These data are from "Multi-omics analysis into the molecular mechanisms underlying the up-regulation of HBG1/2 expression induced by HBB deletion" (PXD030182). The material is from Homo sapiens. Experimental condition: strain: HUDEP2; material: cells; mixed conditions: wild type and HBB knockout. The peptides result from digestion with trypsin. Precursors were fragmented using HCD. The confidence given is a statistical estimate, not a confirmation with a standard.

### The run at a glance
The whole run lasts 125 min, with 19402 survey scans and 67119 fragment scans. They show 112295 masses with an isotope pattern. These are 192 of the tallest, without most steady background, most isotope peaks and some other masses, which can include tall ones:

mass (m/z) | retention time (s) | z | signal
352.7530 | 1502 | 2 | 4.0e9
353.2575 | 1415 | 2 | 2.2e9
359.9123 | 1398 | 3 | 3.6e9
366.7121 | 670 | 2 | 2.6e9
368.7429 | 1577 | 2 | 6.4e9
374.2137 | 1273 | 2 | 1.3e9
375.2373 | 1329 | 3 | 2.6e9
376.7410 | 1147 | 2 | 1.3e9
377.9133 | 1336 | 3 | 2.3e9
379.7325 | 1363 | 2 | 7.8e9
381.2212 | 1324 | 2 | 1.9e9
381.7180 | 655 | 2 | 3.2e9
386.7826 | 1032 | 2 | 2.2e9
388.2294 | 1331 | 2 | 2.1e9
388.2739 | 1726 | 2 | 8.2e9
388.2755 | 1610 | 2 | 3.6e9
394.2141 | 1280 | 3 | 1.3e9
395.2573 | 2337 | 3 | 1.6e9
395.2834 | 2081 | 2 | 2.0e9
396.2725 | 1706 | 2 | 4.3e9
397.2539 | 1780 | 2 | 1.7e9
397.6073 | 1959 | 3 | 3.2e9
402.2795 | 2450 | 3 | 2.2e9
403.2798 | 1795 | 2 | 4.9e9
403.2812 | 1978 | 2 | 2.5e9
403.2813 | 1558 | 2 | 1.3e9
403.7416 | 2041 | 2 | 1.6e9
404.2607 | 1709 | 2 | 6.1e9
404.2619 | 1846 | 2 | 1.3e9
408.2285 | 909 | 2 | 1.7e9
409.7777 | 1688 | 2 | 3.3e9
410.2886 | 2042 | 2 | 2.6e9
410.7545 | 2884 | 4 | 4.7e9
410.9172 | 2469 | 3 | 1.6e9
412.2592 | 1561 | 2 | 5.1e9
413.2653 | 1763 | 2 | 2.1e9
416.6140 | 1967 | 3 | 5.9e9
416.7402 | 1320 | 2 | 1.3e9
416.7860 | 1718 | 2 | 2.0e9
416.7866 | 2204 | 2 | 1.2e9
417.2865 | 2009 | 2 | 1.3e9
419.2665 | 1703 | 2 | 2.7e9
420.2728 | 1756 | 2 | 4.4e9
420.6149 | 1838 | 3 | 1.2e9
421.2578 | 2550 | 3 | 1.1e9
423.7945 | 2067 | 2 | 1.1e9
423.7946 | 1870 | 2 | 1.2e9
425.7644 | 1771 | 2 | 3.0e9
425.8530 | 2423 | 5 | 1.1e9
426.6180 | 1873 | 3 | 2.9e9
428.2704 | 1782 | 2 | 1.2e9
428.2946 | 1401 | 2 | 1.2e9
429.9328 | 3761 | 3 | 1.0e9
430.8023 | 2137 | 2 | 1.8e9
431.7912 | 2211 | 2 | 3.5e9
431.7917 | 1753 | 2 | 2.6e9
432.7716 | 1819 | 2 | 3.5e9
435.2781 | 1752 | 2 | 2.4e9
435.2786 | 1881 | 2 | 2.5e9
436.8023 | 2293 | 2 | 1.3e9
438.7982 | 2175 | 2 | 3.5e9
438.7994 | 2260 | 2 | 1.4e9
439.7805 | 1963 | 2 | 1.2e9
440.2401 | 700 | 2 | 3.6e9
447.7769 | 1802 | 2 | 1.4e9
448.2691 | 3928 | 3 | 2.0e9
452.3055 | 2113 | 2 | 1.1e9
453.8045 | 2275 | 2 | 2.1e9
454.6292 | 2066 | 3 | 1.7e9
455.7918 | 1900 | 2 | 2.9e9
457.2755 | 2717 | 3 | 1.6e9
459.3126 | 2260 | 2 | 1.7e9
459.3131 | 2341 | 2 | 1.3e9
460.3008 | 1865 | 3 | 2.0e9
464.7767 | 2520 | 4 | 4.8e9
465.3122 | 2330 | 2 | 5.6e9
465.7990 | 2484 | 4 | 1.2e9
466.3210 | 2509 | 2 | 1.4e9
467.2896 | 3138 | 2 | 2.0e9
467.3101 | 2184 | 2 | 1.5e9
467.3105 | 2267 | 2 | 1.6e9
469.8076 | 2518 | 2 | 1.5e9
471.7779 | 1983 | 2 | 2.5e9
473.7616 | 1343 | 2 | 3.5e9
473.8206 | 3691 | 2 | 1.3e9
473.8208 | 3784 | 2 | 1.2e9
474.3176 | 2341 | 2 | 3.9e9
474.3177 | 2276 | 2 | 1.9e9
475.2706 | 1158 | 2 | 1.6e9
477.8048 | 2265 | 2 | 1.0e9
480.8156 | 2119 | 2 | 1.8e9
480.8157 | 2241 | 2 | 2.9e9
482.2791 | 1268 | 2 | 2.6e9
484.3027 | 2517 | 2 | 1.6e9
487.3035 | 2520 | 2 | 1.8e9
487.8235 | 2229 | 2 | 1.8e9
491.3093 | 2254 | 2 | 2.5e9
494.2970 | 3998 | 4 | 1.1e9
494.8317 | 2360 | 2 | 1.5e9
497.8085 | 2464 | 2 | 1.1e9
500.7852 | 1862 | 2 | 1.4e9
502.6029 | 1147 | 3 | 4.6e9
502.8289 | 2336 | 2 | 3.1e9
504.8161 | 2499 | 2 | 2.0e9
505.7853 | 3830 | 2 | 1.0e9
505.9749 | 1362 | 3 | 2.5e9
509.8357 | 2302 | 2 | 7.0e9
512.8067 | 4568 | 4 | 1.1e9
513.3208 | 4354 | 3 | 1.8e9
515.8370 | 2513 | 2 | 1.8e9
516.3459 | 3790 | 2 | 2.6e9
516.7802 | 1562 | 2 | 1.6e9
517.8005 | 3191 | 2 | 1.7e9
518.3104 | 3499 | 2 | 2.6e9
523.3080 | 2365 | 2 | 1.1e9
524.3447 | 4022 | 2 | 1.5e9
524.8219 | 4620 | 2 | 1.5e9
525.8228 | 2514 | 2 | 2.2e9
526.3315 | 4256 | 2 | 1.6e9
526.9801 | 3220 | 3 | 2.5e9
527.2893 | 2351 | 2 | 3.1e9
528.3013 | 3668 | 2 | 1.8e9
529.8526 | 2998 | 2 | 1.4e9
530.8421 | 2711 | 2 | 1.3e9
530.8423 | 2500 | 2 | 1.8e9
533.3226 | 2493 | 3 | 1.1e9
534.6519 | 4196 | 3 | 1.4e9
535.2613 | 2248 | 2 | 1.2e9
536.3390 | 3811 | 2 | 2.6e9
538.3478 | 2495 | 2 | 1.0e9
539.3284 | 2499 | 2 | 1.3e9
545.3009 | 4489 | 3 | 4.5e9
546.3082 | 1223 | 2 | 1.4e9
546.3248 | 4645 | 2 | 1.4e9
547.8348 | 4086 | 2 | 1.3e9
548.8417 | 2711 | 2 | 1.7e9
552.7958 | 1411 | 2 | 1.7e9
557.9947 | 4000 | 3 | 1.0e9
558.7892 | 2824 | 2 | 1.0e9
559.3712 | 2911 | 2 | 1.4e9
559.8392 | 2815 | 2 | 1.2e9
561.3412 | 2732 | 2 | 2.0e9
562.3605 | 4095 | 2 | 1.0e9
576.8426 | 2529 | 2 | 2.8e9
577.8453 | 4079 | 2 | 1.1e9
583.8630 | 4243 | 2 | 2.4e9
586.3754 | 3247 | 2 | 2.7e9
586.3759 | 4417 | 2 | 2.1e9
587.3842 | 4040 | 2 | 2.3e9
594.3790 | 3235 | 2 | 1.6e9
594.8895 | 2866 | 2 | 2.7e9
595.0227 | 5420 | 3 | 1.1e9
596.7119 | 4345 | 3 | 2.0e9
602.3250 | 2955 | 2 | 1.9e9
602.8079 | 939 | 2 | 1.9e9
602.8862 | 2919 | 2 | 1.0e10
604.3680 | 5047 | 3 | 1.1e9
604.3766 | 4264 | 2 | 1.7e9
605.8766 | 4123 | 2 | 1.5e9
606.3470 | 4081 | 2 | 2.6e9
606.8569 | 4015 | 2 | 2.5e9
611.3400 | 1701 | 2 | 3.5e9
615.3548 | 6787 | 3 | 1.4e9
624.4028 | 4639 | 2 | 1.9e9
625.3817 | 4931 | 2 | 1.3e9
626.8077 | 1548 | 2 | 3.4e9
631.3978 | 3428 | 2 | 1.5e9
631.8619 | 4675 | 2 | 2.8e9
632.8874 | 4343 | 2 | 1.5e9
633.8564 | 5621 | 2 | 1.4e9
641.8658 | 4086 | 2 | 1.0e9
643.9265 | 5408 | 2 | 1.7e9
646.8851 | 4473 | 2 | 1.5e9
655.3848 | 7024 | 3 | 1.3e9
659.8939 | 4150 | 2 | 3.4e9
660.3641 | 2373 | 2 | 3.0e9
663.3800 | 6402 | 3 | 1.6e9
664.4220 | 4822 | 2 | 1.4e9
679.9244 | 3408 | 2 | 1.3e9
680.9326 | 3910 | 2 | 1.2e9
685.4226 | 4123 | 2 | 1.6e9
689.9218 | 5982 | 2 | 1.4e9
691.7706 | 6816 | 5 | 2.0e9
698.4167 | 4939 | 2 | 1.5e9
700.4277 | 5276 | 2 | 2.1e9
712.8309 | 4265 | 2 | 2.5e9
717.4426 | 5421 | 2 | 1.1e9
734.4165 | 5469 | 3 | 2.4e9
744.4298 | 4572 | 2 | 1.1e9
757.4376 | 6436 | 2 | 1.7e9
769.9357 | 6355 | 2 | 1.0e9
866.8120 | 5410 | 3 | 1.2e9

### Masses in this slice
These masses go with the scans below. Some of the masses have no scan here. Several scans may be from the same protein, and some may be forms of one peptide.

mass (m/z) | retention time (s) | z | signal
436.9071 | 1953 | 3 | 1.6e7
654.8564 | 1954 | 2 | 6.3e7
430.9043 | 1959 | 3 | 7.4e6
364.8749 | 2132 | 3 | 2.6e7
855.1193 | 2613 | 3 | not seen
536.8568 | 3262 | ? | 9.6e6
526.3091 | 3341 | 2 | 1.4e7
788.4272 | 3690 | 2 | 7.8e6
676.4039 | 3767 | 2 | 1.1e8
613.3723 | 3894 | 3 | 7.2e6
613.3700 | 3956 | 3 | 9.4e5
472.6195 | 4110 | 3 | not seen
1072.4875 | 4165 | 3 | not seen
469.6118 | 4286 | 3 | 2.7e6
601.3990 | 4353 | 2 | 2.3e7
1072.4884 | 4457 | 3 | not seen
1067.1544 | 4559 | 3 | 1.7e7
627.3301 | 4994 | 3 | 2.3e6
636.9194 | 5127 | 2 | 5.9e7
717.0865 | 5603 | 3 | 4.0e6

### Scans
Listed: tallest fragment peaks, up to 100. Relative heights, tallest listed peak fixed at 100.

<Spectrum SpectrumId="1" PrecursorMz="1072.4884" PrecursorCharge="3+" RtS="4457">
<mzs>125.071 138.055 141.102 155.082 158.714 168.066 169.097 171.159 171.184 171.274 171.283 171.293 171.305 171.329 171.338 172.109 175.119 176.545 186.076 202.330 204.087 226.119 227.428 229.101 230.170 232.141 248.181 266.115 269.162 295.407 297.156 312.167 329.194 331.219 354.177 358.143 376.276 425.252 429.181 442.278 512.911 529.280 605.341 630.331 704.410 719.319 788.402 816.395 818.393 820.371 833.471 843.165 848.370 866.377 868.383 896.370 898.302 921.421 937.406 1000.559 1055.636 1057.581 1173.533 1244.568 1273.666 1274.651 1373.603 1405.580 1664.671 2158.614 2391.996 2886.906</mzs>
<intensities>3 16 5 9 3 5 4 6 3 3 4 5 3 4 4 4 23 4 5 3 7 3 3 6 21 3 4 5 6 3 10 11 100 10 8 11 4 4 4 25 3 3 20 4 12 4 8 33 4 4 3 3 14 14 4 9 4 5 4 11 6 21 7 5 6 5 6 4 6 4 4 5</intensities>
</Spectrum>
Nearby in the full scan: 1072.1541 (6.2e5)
Ions assigned:
* 175.119 = y1 +R
* 232.141 = y2 +G
* 329.194 = y3 +P
* 442.278 = y4 +L
* 605.341 = y5 +Y
* 704.410 = y6 +V
* 1000.559 = y9 +PAQ
* 1057.581 = y10 +G
* 1273.666 = y12 +SE
* 331.219 = b1 +[+229.1629]-T
* 921.421 = b6
* 312.167 = y3-17
* 425.252 = y4-17
* 141.102 = internal PA-28
* 155.082 = internal GP
* 169.097 = internal PA
* 226.119 = internal GPA
* 297.156 = internal PAQ
* 354.177 = internal GPAQ
* 230.170 = intact tag
Best candidate: [+229.1629]-TC[+71.0371]ETGEPM[+15.9949]EAESGDTSSEGPAQVYLPGR isolated at M+1
How sure: strong, 90%
Protein: Glutamate-rich WD repeat-containing protein 1 (GRWD1, Q9BQ67)

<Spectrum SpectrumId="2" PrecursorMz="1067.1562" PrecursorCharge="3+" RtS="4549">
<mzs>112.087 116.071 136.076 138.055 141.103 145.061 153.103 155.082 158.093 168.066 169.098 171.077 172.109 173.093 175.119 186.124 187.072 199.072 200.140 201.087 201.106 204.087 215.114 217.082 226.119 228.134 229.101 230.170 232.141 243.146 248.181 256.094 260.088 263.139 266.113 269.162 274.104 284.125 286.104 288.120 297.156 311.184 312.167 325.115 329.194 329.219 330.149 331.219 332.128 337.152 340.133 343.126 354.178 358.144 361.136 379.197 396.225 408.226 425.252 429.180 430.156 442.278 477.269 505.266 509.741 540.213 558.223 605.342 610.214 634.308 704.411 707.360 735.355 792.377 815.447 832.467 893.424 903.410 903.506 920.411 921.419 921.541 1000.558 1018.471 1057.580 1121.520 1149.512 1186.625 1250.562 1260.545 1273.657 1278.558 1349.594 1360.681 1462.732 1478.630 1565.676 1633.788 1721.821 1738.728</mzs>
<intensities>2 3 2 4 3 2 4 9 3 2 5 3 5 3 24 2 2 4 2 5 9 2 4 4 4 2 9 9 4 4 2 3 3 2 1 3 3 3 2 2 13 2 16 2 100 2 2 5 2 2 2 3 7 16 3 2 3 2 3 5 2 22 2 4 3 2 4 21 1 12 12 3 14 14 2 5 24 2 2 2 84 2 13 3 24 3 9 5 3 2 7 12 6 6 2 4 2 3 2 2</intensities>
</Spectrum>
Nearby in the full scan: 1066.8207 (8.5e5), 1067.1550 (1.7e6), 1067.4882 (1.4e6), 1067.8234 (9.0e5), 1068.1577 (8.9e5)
Ions assigned:
* 175.119 = y1 +R
* 232.141 = y2 +G
* 329.194 = y3 +P
* 442.278 = y4 +L
* 605.342 = y5 +Y
* 704.411 = y6 +V
* 832.467 = y7 +Q
* 903.506 = y8 +A
* 1000.558 = y9 +P
* 1057.580 = y10 +G
* 1186.625 = y11 +E
* 1273.657 = y12 +S
* 1360.681 = y13 +S
* 1633.788 = y16 +GDT
* 331.219 = b1 +[+229.1629]-T
* 505.266 = b2 +C[+71.0371]
* 634.308 = b3 +E
* 735.355 = b4 +T
* 792.377 = b5 +G
* 921.419 = b6 +E
* 1018.471 = b7 +P
* 1149.512 = b8 +M
* 1278.558 = b9 +E
* 1349.594 = b10 +A
* 1478.630 = b11 +E
* 1565.676 = b12 +S
* 158.093 = y1-17
* 215.114 = y2-17
* 311.184 = y3-18
* 312.167 = y3-17
* 425.252 = y4-17
* 815.447 = y7-17
* 408.226 = y7-17^2+
* 903.410 = b6-18
* 1260.545 = b9-18
* 477.269 = a2
* 707.360 = a4
* 893.424 = a6
* 1121.520 = a8
* 1250.562 = a9
* 141.103 = internal PA-28
* 145.061 = internal SG
* 155.082 = internal GP
* 169.098 = internal PA
* 173.093 = internal EA-28
* 187.072 = internal GE
* 199.072 = internal ES-18
* 200.140 = internal QV-28
* 201.087 = internal EA
* 201.106 = internal PM-28
* 217.082 = internal ES
* 226.119 = internal GPA
* 228.134 = internal QV
* 229.101 = internal PM
* 256.094 = internal ESG-18
* 260.088 = internal SGD
* 263.139 = internal VY
* 266.113 = internal GEP-18
* 274.104 = internal ESG
* 284.125 = internal GEP
* 288.120 = internal ETG
* 297.156 = internal PAQ
* 332.128 = internal MEA
* 340.133 = internal EPM-18
* 354.178 = internal GPAQ
* 358.144 = internal EPM
* 361.136 = internal SGDT
* 396.225 = internal PAQV
* 429.180 = internal PMEA
* 558.223 = internal PMEAE
* 112.087 = imm(R-17)
* 136.076 = imm(Y)
* 230.170 = intact tag
Best candidate: [+229.1629]-TC[+71.0371]ETGEPMEAESGDTSSEGPAQVYLPGR isolated at M+1
How sure: strong, 90%
Protein: Glutamate-rich WD repeat-containing protein 1 (GRWD1, Q9BQ67)

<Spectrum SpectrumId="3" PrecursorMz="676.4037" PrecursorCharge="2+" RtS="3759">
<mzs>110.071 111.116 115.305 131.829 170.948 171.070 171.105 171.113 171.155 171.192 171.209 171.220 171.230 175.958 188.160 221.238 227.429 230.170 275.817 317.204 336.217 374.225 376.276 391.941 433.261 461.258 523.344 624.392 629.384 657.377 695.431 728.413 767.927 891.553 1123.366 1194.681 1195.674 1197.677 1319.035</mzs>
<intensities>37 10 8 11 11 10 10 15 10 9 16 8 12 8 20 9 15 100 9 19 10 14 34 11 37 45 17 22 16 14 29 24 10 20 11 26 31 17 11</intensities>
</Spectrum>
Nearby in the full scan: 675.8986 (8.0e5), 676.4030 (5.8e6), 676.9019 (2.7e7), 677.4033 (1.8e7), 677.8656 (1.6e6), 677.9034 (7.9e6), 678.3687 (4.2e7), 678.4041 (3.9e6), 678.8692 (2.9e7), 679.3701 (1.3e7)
Ions assigned:
* 376.276 = y1 +K[TMT6plex]
* 523.344 = y2 +F
* 624.392 = y3 +T
* 695.431 = y4 +A
* 891.553 = y6 +PV
* 317.204 = b1 +[TMT6plex]-S
* 374.225 = b2 +G
* 461.258 = b3 +S
* 657.377 = b5 +PV
* 728.413 = b6 +A
* 433.261 = a3
* 629.384 = a5
* 230.170 = intact tag
Best candidate: [TMT6plex]-SGSPVATFK[TMT6plex]
How sure: very strong, 99%
Protein: Glutamate-rich WD repeat-containing protein 1 (GRWD1, Q9BQ67)

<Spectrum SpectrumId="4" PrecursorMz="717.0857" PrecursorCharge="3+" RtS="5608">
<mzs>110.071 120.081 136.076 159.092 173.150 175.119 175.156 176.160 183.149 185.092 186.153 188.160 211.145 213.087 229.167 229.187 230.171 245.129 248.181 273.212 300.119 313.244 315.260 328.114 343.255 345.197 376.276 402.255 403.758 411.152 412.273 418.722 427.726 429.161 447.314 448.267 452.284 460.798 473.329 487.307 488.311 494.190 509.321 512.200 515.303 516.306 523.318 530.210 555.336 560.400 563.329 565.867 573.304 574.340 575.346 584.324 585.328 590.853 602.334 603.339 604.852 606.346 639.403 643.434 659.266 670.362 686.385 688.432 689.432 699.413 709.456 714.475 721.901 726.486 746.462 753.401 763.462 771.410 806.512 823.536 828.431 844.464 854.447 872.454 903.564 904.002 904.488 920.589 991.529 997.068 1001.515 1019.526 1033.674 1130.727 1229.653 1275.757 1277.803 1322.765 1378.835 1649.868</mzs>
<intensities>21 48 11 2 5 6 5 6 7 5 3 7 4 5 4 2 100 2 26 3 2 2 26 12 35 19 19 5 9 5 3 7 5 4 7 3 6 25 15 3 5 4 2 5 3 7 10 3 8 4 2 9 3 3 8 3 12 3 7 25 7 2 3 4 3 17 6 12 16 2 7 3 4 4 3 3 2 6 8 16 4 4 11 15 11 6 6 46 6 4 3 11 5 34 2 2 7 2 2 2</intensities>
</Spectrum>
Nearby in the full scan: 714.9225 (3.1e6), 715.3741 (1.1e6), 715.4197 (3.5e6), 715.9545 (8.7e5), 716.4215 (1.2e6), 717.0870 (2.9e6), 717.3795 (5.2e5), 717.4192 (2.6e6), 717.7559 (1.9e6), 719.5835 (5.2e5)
Ions assigned:
* 376.276 = y1 +K[TMT6plex]
* 473.329 = y2 +P
* 726.486 = y4 +PR
* 823.536 = y5 +P
* 412.273 = y5^2+
* 920.589 = y6 +P
* 460.798 = y6^2+
* 1033.674 = y7 +L
* 1130.727 = y8 +P
* 565.867 = y8^2+
* 1277.803 = y9 +F
* 639.403 = y9^2+
* 1378.835 = y10 +T
* 904.002 = y14^2+
* 343.255 = b1 +[TMT6plex]-L
* 555.336 = b3 +PD
* 670.362 = b4 +D
* 771.410 = b5 +T
* 872.454 = b6 +T
* 1019.526 = b7 +F
* 1229.653 = b9 +PL
* 709.456 = y4-17
* 806.512 = y5-17
* 403.758 = y5-17^2+
* 903.564 = y6-17
* 452.284 = y6-17^2+
* 753.401 = b5-18
* 854.447 = b6-18
* 1001.515 = b7-18
* 315.260 = a1
* 844.464 = a6
* 991.529 = a7
* 183.149 = internal PL-28
* 185.092 = internal PD-28
* 211.145 = internal PL
* 213.087 = internal PD
* 245.129 = internal FP
* 328.114 = internal PDD
* 429.161 = internal PDDT
* 448.267 = internal PPPR
* 530.210 = internal PDDTT
* 120.081 = imm(F)
* 230.171 = intact tag
Best candidate: [TMT6plex]-LPDDTTFPLPPPRPK[TMT6plex]
How sure: very strong, 99%
Protein: ADP-ribosylation factor-binding protein GGA1 (GGA1, Q9UJY5)

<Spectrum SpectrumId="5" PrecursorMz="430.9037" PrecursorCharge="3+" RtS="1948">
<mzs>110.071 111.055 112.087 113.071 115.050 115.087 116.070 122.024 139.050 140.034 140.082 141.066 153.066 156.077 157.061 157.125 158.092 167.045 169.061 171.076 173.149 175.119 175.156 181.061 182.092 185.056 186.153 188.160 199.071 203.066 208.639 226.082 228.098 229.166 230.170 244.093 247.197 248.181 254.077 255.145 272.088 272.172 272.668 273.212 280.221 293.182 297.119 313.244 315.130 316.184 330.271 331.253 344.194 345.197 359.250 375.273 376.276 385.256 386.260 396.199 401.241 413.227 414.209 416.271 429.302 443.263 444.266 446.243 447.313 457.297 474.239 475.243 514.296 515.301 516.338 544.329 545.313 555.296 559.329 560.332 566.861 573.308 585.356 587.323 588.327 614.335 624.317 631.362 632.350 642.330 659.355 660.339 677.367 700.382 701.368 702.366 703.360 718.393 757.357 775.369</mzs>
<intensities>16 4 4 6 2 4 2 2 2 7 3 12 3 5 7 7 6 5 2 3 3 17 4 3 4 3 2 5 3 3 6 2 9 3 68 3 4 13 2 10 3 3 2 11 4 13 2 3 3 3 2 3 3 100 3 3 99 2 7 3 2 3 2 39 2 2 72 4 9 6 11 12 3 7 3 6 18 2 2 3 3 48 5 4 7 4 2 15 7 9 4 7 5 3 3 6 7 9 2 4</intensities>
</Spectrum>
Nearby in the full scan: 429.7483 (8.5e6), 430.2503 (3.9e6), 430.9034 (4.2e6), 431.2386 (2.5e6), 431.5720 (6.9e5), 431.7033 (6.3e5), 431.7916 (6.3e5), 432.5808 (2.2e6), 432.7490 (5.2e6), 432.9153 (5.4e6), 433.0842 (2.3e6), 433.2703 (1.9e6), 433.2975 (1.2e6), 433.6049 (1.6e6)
Ions assigned:
* 376.276 = y1 +K[TMT6plex]
* 447.313 = y2 +A
* 516.338 = y3 +S[Dehydrated]
* 631.362 = y4 +D
* 316.184 = y4^2+
* 718.393 = y5 +S
* 345.197 = b1 +[TMT6plex]-D
* 444.266 = b2 +V
* 573.308 = b3 +E
* 660.339 = b4 +S
* 775.369 = b5 +D
* 359.250 = y1-17
* 429.302 = y2-18
* 614.335 = y4-17
* 700.382 = y5-18
* 701.368 = y5-17
* 555.296 = b3-18
* 642.330 = b4-18
* 757.357 = b5-18
* 416.271 = a2
* 545.313 = a3
* 113.071 = internal S[Dehydrated]A-28
* 141.066 = internal S[Dehydrated]A
* 157.061 = internal DS[Dehydrated]-28
* 167.045 = internal DS[Dehydrated]-18
* 185.056 = internal DS[Dehydrated]
* 203.066 = internal SD
* 254.077 = internal SDS[Dehydrated]-18
* 272.088 = internal SDS[Dehydrated]
* 230.170 = intact tag
Best candidate: [TMT6plex]-DVESDS[Dehydrated]AK[TMT6plex]
How sure: strong, 85%
Next best: something unlisted - very weak, 15%
Protein: Protein disulfide-isomerase (P4HB, P07237)

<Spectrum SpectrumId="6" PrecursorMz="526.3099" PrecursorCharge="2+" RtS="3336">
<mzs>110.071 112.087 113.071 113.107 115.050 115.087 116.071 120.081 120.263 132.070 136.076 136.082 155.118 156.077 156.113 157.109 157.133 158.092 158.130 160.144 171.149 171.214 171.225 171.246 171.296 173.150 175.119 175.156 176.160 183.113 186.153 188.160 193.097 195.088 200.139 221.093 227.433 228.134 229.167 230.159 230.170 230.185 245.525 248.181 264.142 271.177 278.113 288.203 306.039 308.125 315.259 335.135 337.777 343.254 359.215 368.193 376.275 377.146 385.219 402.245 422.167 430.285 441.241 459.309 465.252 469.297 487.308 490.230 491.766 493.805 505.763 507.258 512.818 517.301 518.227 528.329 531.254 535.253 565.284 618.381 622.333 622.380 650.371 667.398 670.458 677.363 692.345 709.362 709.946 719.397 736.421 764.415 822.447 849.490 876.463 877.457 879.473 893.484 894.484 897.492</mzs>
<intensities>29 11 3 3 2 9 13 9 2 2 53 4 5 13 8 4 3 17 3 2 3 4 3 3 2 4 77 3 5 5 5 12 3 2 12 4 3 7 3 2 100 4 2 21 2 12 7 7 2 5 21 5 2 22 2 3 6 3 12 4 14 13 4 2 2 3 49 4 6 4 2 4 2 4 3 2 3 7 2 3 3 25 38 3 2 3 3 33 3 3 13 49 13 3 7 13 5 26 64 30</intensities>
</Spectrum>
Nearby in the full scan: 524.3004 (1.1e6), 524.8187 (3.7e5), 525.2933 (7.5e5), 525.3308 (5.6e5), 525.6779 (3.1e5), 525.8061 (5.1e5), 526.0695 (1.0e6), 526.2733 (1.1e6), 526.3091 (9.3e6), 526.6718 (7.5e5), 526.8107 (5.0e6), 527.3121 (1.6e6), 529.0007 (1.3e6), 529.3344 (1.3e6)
Ions assigned:
* 175.119 = y1 +R
* 288.203 = y2 +I
* 402.245 = y3 +N
* 622.333 = y5 +GY
* 709.362 = y6 +S
* 343.254 = b1 +[TMT6plex]-I
* 430.285 = b2 +S
* 487.308 = b3 +G
* 650.371 = b4 +Y
* 764.415 = b5 +N
* 157.109 = y1-18
* 158.092 = y1-17
* 271.177 = y2-17
* 385.219 = y3-17
* 469.297 = b3-18
* 315.259 = a1
* 459.309 = a3
* 622.380 = a4
* 736.421 = a5
* 517.301 = precursor-18^2+
* 308.125 = internal SGY
* 335.135 = internal GYN
* 422.167 = internal SGYN
* 112.087 = imm(R-17)
* 136.076 = imm(Y)
* 230.170 = intact tag
Best candidate: [TMT6plex]-ISGYNIR
How sure: very strong, 99%
Protein: E3 ubiquitin-protein ligase UBR1 (UBR1, Q8IWV7)

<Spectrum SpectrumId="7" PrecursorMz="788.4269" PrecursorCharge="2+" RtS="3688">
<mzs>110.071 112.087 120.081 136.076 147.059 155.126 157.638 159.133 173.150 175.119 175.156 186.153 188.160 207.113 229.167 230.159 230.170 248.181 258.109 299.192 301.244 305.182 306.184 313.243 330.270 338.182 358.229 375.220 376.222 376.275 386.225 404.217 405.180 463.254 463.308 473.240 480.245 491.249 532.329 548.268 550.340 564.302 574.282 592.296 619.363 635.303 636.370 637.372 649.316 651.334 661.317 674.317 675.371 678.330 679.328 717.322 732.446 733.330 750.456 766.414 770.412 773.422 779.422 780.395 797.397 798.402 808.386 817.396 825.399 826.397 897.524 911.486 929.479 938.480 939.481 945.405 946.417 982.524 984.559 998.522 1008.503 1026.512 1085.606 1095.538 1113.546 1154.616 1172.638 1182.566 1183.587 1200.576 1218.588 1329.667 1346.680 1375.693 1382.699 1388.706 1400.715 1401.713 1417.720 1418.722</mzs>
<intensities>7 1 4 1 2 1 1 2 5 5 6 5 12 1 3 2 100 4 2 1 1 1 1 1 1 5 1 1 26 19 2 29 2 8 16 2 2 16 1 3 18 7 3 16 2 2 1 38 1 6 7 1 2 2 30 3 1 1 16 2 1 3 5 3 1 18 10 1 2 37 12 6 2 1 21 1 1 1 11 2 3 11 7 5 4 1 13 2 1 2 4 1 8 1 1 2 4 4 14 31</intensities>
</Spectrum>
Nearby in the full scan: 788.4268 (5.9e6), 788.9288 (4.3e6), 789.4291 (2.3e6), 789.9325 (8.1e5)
Ions assigned:
* 376.275 = y1 +K[+229.1629]
* 463.308 = y2 +S
* 550.340 = y3 +S
* 637.372 = y4 +S
* 750.456 = y5 +I
* 897.524 = y6 +F
* 984.559 = y7 +S
* 1085.606 = y8 +T
* 1172.638 = y9 +S
* 404.217 = b1 +[+229.1629]-C[+71.0371]
* 491.249 = b2 +S
* 592.296 = b3 +T
* 679.328 = b4 +S
* 826.397 = b5 +F
* 939.481 = b6 +I
* 1026.512 = b7 +S
* 1113.546 = b8 +S
* 1200.576 = b9 +S
* 532.329 = y3-18
* 619.363 = y4-18
* 732.446 = y5-18
* 1154.616 = y9-18
* 473.240 = b2-18
* 574.282 = b3-18
* 661.317 = b4-18
* 808.386 = b5-18
* 1008.503 = b7-18
* 1095.538 = b8-18
* 1182.566 = b9-18
* 376.222 = a1
* 463.254 = a2
* 564.302 = a3
* 651.334 = a4
* 798.402 = a5
* 911.486 = a6
* 998.522 = a7
* 779.422 = precursor-18^2+
* 120.081 = imm(F)
* 230.170 = intact tag
Best candidate: [+229.1629]-C[+71.0371]STSFISSSK[+229.1629]
How sure: strong, 90%
Protein: E3 ubiquitin-protein ligase UBR1 (UBR1, Q8IWV7)

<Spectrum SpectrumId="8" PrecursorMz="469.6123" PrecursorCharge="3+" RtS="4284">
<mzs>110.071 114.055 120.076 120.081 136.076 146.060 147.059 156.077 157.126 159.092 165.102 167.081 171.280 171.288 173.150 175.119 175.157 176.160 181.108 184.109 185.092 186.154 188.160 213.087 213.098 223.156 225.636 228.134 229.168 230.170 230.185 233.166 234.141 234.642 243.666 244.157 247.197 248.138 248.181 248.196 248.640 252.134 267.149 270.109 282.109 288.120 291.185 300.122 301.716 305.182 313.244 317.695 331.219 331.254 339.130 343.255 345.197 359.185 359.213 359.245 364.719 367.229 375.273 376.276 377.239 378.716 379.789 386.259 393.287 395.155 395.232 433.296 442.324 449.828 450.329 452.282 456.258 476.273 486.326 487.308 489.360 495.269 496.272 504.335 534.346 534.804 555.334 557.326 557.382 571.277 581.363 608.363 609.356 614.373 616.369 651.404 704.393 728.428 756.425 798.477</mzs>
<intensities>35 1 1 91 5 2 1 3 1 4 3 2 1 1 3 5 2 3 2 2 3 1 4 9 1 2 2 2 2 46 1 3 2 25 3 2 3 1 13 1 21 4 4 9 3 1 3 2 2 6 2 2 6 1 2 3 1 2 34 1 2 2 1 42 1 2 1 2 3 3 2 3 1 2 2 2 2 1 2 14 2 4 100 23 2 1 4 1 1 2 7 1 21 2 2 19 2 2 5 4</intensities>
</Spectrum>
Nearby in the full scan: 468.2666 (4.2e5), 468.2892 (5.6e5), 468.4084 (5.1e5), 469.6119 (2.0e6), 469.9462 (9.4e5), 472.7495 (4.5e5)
Ions assigned:
* 376.276 = y1 +K[TMT6plex]
* 504.335 = y2 +Q
* 651.404 = y3 +F
* 798.477 = y4 +F
* 359.213 = b1 +[TMT6plex]-E
* 496.272 = b2 +H
* 248.640 = b2^2+
* 609.356 = b3 +L
* 305.182 = b3^2+
* 756.425 = b4 +F
* 378.716 = b4^2+
* 486.326 = y2-18
* 487.308 = y2-17
* 244.157 = y2-17^2+
* 317.695 = y3-17^2+
* 331.219 = a1
* 581.363 = a3
* 728.428 = a4
* 110.071 = imm(H)
* 120.081 = imm(F)
* 230.170 = intact tag
Best candidate: [TMT6plex]-EHLFFQK[TMT6plex]
How sure: very strong, 99%
Protein: Ribosomal protein S6 kinase alpha-5 (RPS6KA5, O75582)

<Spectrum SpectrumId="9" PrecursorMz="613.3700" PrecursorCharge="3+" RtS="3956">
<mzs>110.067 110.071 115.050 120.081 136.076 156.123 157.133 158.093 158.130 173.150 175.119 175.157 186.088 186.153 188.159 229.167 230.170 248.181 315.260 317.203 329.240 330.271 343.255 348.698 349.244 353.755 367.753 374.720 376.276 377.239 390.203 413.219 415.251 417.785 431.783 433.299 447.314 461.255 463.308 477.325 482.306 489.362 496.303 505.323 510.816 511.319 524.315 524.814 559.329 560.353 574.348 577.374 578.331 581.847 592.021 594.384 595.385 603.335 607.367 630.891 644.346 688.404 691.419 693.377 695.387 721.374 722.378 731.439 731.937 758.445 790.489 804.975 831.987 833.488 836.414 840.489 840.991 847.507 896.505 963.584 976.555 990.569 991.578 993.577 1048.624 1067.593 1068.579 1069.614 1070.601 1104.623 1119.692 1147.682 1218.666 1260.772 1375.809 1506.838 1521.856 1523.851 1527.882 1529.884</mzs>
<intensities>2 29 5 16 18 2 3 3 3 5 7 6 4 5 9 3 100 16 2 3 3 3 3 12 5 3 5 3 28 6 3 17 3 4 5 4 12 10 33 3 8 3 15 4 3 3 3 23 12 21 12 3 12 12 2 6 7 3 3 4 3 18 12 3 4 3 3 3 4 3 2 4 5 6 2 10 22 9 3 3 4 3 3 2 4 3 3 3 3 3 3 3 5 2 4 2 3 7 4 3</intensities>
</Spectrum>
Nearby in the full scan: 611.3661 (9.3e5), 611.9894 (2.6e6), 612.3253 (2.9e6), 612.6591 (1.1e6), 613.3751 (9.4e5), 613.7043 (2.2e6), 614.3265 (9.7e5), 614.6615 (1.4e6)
Ions assigned:
* 376.276 = y1 +K[TMT6plex]
* 463.308 = y2 +S
* 578.331 = y3 +N[Deamidated]
* 691.419 = y4 +L
* 790.489 = y5 +V
* 847.507 = y6 +G
* 976.555 = y7 +E
* 1104.623 = y8 +Q
* 731.439 = y9^2+ +K[TMT6plex]
* 377.239 = b1 +[TMT6plex]-F
* 367.753 = b2^2+ +K[TMT6plex]
* 431.783 = b3^2+ +Q
* 496.303 = b4^2+ +E
* 1048.624 = b5 +G
* 524.814 = b5^2+
* 1147.682 = b6 +V
* 574.348 = b6^2+
* 1260.772 = b7 +L
* 630.891 = b7^2+
* 1375.809 = b8 +N[Deamidated]
* 688.404 = b8^2+
* 415.251 = y6-18^2+
* 349.244 = a1
* 1119.692 = a6
* 607.367 = precursor-18^3+
* 120.081 = imm(F)
* 230.170 = intact tag
* 731.937 = y9^2+ isotope
Best candidate: [TMT6plex]-FK[TMT6plex]QEGVLN[Deamidated]SK[TMT6plex]
How sure: very strong, 99%
Protein: Thimet oligopeptidase (THOP1, P52888)

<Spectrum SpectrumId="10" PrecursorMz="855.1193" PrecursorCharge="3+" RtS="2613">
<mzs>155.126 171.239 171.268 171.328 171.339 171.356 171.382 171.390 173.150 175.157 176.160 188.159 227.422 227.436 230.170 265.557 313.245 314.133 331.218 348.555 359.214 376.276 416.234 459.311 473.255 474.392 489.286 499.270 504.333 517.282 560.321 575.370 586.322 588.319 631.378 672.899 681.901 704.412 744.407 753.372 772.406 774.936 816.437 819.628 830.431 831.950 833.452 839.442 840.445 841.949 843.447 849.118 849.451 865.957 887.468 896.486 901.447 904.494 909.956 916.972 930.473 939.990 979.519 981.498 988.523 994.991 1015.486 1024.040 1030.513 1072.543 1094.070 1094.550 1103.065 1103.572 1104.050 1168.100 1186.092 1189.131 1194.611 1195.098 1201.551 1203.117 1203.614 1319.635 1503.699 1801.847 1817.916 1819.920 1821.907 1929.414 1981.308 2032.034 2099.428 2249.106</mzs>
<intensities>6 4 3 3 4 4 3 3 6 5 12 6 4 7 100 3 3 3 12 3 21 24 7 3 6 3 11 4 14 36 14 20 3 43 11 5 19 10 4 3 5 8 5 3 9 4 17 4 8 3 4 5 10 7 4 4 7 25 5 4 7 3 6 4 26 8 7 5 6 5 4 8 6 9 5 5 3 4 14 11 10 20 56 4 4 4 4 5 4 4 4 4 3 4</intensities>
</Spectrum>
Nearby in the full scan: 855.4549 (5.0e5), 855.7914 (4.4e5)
Ions assigned:
* 376.276 = y1 +K[TMT6plex]
* 504.333 = y2 +Q
* 575.370 = y3 +A
* 704.412 = y4 +E
* 833.452 = y5 +E
* 904.494 = y6 +A
* 631.378 = y7^2+ +K[TMT6plex]
* 681.901 = y8^2+ +T
* 774.936 = y10^2+ +GE
* 831.950 = y11^2+ +N
* 896.486 = y12^2+ +E
* 939.990 = y13^2+ +S
* 988.523 = y14^2+ +P
* 1024.040 = y15^2+ +A
* 1103.065 = y17^2+ +GT
* 359.214 = b1 +[TMT6plex]-E
* 416.234 = b2 +G
* 517.282 = b3 +T
* 588.319 = b4 +A
* 772.406 = b6 +PS
* 901.447 = b7 +E
* 1015.486 = b8 +N
* 1201.551 = b10 +GE
* 830.431 = b12^2+ +TK[TMT6plex]
* 865.957 = b13^2+ +A
* 930.473 = b14^2+ +E
* 994.991 = b15^2+ +E
* 1030.513 = b16^2+ +A
* 1094.550 = b17^2+ +Q
* 816.437 = y5-17
* 887.468 = y6-17
* 672.899 = y8-18^2+
* 979.519 = y14-18^2+
* 1094.070 = y17-18^2+
* 499.270 = b3-18
* 331.218 = a1
* 489.286 = a3
* 560.321 = a4
* 744.407 = a6
* 849.118 = precursor-18^3+
* 849.451 = precursor-17^3+
* 314.133 = internal PSE
* 459.311 = internal TK[TMT6plex]
* 230.170 = intact tag
* 1103.572 = y17^2+ isotope
Best candidate: [TMT6plex]-EGTAPSENGETK[TMT6plex]AEEAQK[TMT6plex]
How sure: very strong, 99%
Protein: High mobility group nucleosome-binding domain-containing protein 3 (HMGN3, Q15651)

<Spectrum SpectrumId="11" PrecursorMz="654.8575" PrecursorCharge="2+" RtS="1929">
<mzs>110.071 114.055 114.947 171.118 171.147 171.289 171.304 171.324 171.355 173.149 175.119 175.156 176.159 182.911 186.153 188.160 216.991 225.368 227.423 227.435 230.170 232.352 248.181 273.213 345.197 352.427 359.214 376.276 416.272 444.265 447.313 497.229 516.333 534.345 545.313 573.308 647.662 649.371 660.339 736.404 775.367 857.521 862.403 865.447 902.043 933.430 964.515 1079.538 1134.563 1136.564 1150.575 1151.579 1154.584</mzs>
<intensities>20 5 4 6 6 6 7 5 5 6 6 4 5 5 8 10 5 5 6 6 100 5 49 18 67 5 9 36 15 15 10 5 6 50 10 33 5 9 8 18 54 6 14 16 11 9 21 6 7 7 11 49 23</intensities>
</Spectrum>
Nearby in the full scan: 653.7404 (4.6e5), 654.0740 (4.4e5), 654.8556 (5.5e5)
Against scan 5, this peptide measures about 18.01 Da heavier. The peaks in common include scan 5's b1, b2, b3, b4, b5, y1 and y2. Shifted by that mass: that scan's y3 to 534.345, y4 to 649.371, y5 to 736.404.
Ions assigned:
* 376.276 = y1 +K[TMT6plex]
* 447.313 = y2 +A
* 534.345 = y3 +S
* 649.371 = y4 +D
* 736.404 = y5 +S
* 865.447 = y6 +E
* 964.515 = y7 +V
* 345.197 = b1 +[TMT6plex]-D
* 444.265 = b2 +V
* 573.308 = b3 +E
* 660.339 = b4 +S
* 775.367 = b5 +D
* 862.403 = b6 +S
* 933.430 = b7 +A
* 516.333 = y3-18
* 416.272 = a2
* 545.313 = a3
* 230.170 = intact tag
Best candidate: [TMT6plex]-DVESDSAK[TMT6plex]
How sure: very strong, 99%
Protein: Protein disulfide-isomerase (P4HB, P07237)

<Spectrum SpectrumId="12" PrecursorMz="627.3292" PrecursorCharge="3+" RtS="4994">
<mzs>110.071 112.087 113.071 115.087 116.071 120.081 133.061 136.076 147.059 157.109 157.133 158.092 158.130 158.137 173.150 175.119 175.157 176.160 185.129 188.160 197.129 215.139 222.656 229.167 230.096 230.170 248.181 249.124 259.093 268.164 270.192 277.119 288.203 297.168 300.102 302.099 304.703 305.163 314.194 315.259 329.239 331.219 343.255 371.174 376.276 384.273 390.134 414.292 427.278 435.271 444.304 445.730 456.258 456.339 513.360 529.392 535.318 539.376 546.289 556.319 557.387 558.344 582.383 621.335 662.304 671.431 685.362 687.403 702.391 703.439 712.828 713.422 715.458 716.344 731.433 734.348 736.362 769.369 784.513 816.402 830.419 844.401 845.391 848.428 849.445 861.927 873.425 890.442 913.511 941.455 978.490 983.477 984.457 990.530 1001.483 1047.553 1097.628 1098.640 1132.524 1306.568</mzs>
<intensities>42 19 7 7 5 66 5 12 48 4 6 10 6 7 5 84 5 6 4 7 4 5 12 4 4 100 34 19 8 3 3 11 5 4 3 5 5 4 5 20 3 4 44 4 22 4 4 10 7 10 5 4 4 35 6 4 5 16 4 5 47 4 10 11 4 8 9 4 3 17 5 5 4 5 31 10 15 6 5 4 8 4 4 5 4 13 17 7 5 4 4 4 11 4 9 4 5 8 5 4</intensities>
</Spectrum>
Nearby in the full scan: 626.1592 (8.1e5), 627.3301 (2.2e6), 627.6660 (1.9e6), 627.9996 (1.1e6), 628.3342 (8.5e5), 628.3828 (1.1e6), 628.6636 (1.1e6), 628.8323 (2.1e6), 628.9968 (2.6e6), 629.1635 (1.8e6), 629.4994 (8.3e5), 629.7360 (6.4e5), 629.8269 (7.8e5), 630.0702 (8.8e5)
Ions assigned:
* 175.119 = y1 +R
* 331.219 = y2 +R
* 444.304 = y3 +I
* 222.656 = y3^2+
* 702.391 = y5 +EE
* 445.730 = y7^2+ +GM
* 662.304 = y10^2+ +C[+71.0371]MQ
* 712.828 = y11^2+ +T
* 769.369 = y12^2+ +L
* 343.255 = b1 +[+229.1629]-I
* 456.339 = b2 +L
* 557.387 = b3 +T
* 731.433 = b4 +C[+71.0371]
* 990.530 = b6 +MQ
* 1047.553 = b7 +G
* 157.109 = y1-18
* 158.092 = y1-17
* 314.194 = y2-17
* 427.278 = y3-17
* 556.319 = y4-17
* 685.362 = y5-17
* 816.402 = y6-17
* 873.425 = y7-17
* 1001.483 = y8-17
* 1132.524 = y9-17
* 1306.568 = y10-17
* 539.376 = b3-18
* 713.422 = b4-18
* 315.259 = a1
* 529.392 = a3
* 703.439 = a4
* 390.134 = internal MEE
* 112.087 = imm(R-17)
* 230.170 = intact tag
Best candidate: [+229.1629]-ILTC[+71.0371]MQGMEEIRR
How sure: strong, 90%
Protein: E3 ubiquitin-protein ligase UBR1 (UBR1, Q8IWV7)

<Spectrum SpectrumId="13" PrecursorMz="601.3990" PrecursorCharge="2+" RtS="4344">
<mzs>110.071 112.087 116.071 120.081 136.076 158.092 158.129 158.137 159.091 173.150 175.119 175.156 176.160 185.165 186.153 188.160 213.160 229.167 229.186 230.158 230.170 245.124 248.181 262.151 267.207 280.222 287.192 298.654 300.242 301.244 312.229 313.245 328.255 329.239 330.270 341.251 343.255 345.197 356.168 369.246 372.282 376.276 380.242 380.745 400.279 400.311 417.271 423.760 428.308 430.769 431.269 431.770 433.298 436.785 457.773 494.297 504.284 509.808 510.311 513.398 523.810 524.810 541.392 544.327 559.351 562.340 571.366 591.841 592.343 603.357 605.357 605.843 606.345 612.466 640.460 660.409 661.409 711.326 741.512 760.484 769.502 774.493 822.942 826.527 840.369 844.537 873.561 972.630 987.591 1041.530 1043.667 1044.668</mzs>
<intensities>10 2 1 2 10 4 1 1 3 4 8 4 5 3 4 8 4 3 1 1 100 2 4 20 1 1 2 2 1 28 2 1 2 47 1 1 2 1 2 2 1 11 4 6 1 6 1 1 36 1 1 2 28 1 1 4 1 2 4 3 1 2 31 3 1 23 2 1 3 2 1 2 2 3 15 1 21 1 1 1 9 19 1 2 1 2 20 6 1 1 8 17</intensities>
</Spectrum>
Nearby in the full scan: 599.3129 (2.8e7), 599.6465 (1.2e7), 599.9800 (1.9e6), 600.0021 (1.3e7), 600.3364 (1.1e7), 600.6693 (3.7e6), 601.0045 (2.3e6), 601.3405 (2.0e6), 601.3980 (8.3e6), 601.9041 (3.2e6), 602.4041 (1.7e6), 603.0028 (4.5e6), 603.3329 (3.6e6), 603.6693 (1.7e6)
Ions assigned:
* 376.276 = y1 +K[TMT6plex]
* 433.298 = y2 +G
* 562.340 = y3 +E
* 661.409 = y4 +V
* 774.493 = y5 +L
* 873.561 = y6 +V
* 329.239 = b1 +[TMT6plex]-V
* 428.308 = b2 +V
* 541.392 = b3 +L
* 640.460 = b4 +V
* 769.502 = b5 +E
* 826.527 = b6 +G
* 544.327 = y3-18
* 301.244 = a1
* 400.311 = a2
* 513.398 = a3
* 612.466 = a4
* 741.512 = a5
* 185.165 = internal VL-28
* 213.160 = internal VL
* 312.229 = internal VLV
* 230.170 = intact tag
Best candidate: [TMT6plex]-VVLVEGK[TMT6plex]
How sure: very strong, 99%
Protein: E3 ubiquitin-protein ligase UBR1 (UBR1, Q8IWV7)

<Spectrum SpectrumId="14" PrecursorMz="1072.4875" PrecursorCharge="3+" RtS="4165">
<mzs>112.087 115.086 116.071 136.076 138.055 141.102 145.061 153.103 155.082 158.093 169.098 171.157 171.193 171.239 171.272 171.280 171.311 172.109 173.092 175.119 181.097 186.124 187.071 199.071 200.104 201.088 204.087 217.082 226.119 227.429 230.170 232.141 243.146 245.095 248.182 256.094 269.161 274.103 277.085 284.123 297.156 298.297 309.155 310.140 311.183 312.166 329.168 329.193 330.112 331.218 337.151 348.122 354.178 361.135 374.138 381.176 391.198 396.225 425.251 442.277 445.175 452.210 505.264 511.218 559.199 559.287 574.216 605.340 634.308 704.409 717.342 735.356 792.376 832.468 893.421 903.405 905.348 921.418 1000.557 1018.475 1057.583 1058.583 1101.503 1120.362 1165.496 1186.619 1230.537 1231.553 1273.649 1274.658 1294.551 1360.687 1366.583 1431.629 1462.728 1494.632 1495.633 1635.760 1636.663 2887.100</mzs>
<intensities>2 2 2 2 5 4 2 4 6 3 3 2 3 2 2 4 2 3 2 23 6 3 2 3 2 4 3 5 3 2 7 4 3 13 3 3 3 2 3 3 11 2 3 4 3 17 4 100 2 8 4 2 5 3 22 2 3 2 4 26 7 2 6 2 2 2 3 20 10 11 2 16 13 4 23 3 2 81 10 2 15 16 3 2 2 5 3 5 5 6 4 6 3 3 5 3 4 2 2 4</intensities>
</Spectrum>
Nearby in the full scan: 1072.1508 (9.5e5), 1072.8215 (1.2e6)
Ions assigned:
* 175.119 = y1 +R
* 232.141 = y2 +G
* 329.193 = y3 +P
* 442.277 = y4 +L
* 605.340 = y5 +Y
* 704.409 = y6 +V
* 832.468 = y7 +Q
* 1000.557 = y9 +PA
* 1057.583 = y10 +G
* 1186.619 = y11 +E
* 1273.649 = y12 +S
* 1360.687 = y13 +S
* 331.218 = b1 +[+229.1629]-T
* 505.264 = b2 +C[+71.0371]
* 634.308 = b3 +E
* 735.356 = b4 +T
* 792.376 = b5 +G
* 921.418 = b6 +E
* 1018.475 = b7 +P
* 1294.551 = b9 +M[+15.9949]E
* 1494.632 = b11 +AE
* 158.093 = y1-17
* 311.183 = y3-18
* 312.166 = y3-17
* 425.251 = y4-17
* 1231.553 = y24-18^2+
* 717.342 = b4-18
* 903.405 = b6-18
* 1101.503 = b8-64
* 893.421 = a6
* 141.102 = internal PA-28
* 145.061 = internal SG
* 155.082 = internal GP
* 169.098 = internal PA
* 172.109 = internal AQ-28
* 173.092 = internal EA-28
* 187.071 = internal GE
* 199.071 = internal ES-18
* 200.104 = internal AQ
* 201.088 = internal EA
* 217.082 = internal ES
* 226.119 = internal GPA
* 245.095 = internal PM[+15.9949]
* 256.094 = internal ESG-18
* 274.103 = internal ESG
* 277.085 = internal M[+15.9949]E
* 284.123 = internal GEP
* 297.156 = internal PAQ
* 330.112 = internal M[+15.9949]EA-18
* 348.122 = internal M[+15.9949]EA
* 354.178 = internal GPAQ
* 361.135 = internal SGDT
* 374.138 = internal EPM[+15.9949]
* 391.198 = internal QVY
* 396.225 = internal PAQV
* 445.175 = internal PM[+15.9949]EA
* 559.287 = internal PAQVY
* 574.216 = internal PM[+15.9949]EAE
* 112.087 = imm(R-17)
* 136.076 = imm(Y)
* 230.170 = intact tag
* 1058.583 = y10 isotope
* 1274.658 = y12 isotope
* 1495.633 = b11 isotope
Best candidate: [+229.1629]-TC[+71.0371]ETGEPM[+15.9949]EAESGDTSSEGPAQVYLPGR isolated at M+1
How sure: strong, 90%
Protein: Glutamate-rich WD repeat-containing protein 1 (GRWD1, Q9BQ67)

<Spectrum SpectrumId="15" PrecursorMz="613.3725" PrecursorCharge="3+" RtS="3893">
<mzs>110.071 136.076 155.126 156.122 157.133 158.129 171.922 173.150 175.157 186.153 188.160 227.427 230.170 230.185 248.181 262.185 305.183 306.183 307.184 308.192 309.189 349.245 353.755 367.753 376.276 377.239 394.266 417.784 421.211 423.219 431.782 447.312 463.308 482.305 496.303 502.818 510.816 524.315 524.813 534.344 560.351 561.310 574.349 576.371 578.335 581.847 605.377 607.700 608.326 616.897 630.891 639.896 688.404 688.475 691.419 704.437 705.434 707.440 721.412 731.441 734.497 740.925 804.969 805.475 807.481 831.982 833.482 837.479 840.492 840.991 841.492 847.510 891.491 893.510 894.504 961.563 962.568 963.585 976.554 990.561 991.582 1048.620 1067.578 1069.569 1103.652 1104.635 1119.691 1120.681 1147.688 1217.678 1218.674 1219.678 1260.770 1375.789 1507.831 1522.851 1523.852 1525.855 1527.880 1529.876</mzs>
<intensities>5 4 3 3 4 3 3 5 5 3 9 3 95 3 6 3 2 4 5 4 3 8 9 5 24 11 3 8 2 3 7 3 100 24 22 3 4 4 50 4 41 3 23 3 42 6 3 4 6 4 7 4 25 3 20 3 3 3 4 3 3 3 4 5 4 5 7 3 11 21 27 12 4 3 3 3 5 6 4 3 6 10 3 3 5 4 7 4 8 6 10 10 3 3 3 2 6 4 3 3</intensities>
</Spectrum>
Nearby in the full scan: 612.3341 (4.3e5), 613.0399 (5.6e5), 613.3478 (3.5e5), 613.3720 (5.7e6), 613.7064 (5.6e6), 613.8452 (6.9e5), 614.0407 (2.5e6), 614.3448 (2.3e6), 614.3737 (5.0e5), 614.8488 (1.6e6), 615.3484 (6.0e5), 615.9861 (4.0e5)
The same precursor as scan 9. Recurring here: that scan's b8^2+, y1, y2, y3, y4, y6, y7 and y9^2+.
Ions assigned:
* 376.276 = y1 +K[TMT6plex]
* 463.308 = y2 +S
* 578.335 = y3 +N[Deamidated]
* 691.419 = y4 +L
* 847.510 = y6 +GV
* 976.554 = y7 +E
* 731.441 = y9^2+ +K[TMT6plex]Q
* 377.239 = b1 +[TMT6plex]-F
* 734.497 = b2 +K[TMT6plex]
* 367.753 = b2^2+
* 431.782 = b3^2+ +Q
* 496.303 = b4^2+ +E
* 1048.620 = b5 +G
* 524.813 = b5^2+
* 1147.688 = b6 +V
* 574.349 = b6^2+
* 1260.770 = b7 +L
* 630.891 = b7^2+
* 1375.789 = b8 +N[Deamidated]
* 688.404 = b8^2+
* 561.310 = y3-17
* 349.245 = a1
* 1119.691 = a6
* 607.700 = precursor-17^3+
* 230.170 = intact tag
Best candidate: [TMT6plex]-FK[TMT6plex]QEGVLN[Deamidated]SK[TMT6plex]
How sure: very strong, 99%
Protein: Thimet oligopeptidase (THOP1, P52888)

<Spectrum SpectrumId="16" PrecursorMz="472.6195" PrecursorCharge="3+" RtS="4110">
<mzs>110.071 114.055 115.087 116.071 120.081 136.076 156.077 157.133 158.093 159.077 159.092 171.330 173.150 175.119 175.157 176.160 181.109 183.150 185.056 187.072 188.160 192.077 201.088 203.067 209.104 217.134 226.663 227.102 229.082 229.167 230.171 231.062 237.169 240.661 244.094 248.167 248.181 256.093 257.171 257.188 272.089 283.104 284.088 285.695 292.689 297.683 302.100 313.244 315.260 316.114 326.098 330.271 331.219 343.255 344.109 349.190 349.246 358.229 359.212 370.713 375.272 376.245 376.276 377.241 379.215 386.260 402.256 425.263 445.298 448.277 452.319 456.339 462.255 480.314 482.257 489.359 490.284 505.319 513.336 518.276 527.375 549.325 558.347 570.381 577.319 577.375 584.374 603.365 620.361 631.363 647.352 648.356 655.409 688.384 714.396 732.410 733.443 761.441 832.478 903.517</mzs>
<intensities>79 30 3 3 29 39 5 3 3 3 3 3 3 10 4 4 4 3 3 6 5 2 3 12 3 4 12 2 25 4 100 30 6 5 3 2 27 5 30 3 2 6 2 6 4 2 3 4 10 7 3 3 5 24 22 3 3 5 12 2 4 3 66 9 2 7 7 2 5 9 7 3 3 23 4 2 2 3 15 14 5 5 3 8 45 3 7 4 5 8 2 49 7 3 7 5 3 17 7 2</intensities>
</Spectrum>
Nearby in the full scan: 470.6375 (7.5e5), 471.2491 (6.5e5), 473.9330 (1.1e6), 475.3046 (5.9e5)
Ions assigned:
* 376.276 = y1 +K[TMT6plex]
* 513.336 = y2 +H
* 257.171 = y2^2+
* 584.374 = y3 +A
* 292.689 = y3^2+
* 655.409 = y4 +A
* 377.241 = b1 +[TMT6plex]-F
* 448.277 = b2 +A
* 577.319 = b3 +E
* 648.356 = b4 +A
* 761.441 = b5 +L
* 832.478 = b6 +A
* 903.517 = b7 +A
* 349.246 = a1
* 549.325 = a3
* 620.361 = a4
* 733.443 = a5
* 110.071 = imm(H)
* 120.081 = imm(F)
* 230.171 = intact tag
Best candidate: [TMT6plex]-FAEALAAHK[TMT6plex]
How sure: very strong, 99%
Protein: Protein disulfide-isomerase (P4HB, P07237)

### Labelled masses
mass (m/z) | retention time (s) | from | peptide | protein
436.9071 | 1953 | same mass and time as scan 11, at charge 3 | [TMT6plex]-DVESDSAK[TMT6plex] | P4HB
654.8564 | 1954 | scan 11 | [TMT6plex]-DVESDSAK[TMT6plex] | P4HB
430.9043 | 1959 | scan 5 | [TMT6plex]-DVESDS[Dehydrated]AK[TMT6plex] | P4HB
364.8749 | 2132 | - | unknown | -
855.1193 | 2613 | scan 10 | [TMT6plex]-EGTAPSENGETK[TMT6plex]AEEAQK[TMT6plex] | HMGN3
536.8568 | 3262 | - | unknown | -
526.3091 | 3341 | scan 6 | [TMT6plex]-ISGYNIR | UBR1
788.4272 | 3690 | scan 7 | [+229.1629]-C[+71.0371]STSFISSSK[+229.1629] | UBR1
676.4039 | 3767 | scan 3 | [TMT6plex]-SGSPVATFK[TMT6plex] | GRWD1
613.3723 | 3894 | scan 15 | [TMT6plex]-FK[TMT6plex]QEGVLN[Deamidated]SK[TMT6plex] | THOP1
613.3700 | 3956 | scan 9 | [TMT6plex]-FK[TMT6plex]QEGVLN[Deamidated]SK[TMT6plex] | THOP1
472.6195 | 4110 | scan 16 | [TMT6plex]-FAEALAAHK[TMT6plex] | P4HB
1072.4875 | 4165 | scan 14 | [+229.1629]-TC[+71.0371]ETGEPM[+15.9949]EAESGDTSSEGPAQVYLPGR isolated at M+1 | GRWD1
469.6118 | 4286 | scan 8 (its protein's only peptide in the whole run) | [TMT6plex]-EHLFFQK[TMT6plex] | RPS6KA5 (rests on one peptide)
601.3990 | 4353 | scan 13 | [TMT6plex]-VVLVEGK[TMT6plex] | UBR1
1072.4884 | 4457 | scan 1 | [+229.1629]-TC[+71.0371]ETGEPM[+15.9949]EAESGDTSSEGPAQVYLPGR isolated at M+1 | GRWD1
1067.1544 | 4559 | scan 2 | [+229.1629]-TC[+71.0371]ETGEPMEAESGDTSSEGPAQVYLPGR isolated at M+1 | GRWD1
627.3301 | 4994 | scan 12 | [+229.1629]-ILTC[+71.0371]MQGMEEIRR | UBR1
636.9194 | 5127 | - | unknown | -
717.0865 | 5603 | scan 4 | [TMT6plex]-LPDDTTFPLPPPRPK[TMT6plex] | GGA1

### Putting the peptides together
- Scans 1, 2, 3 and 14: 2 peptides of Glutamate-rich WD repeat-containing protein 1 (GRWD1, Q9BQ67). These scans cover residues 10-37 and 342-350 of its 446 residues.
- Scans 5, 11 and 16: 2 peptides of Protein disulfide-isomerase (P4HB, P07237). These scans cover residues 34-42 and 163-170 of its 508 residues.
- Scans 6, 7, 12 and 13: 4 peptides of E3 ubiquitin-protein ligase UBR1 (UBR1, Q8IWV7). These scans cover residues 508-520, 574-583, 1243-1249 and 1675-1681 of its 1749 residues.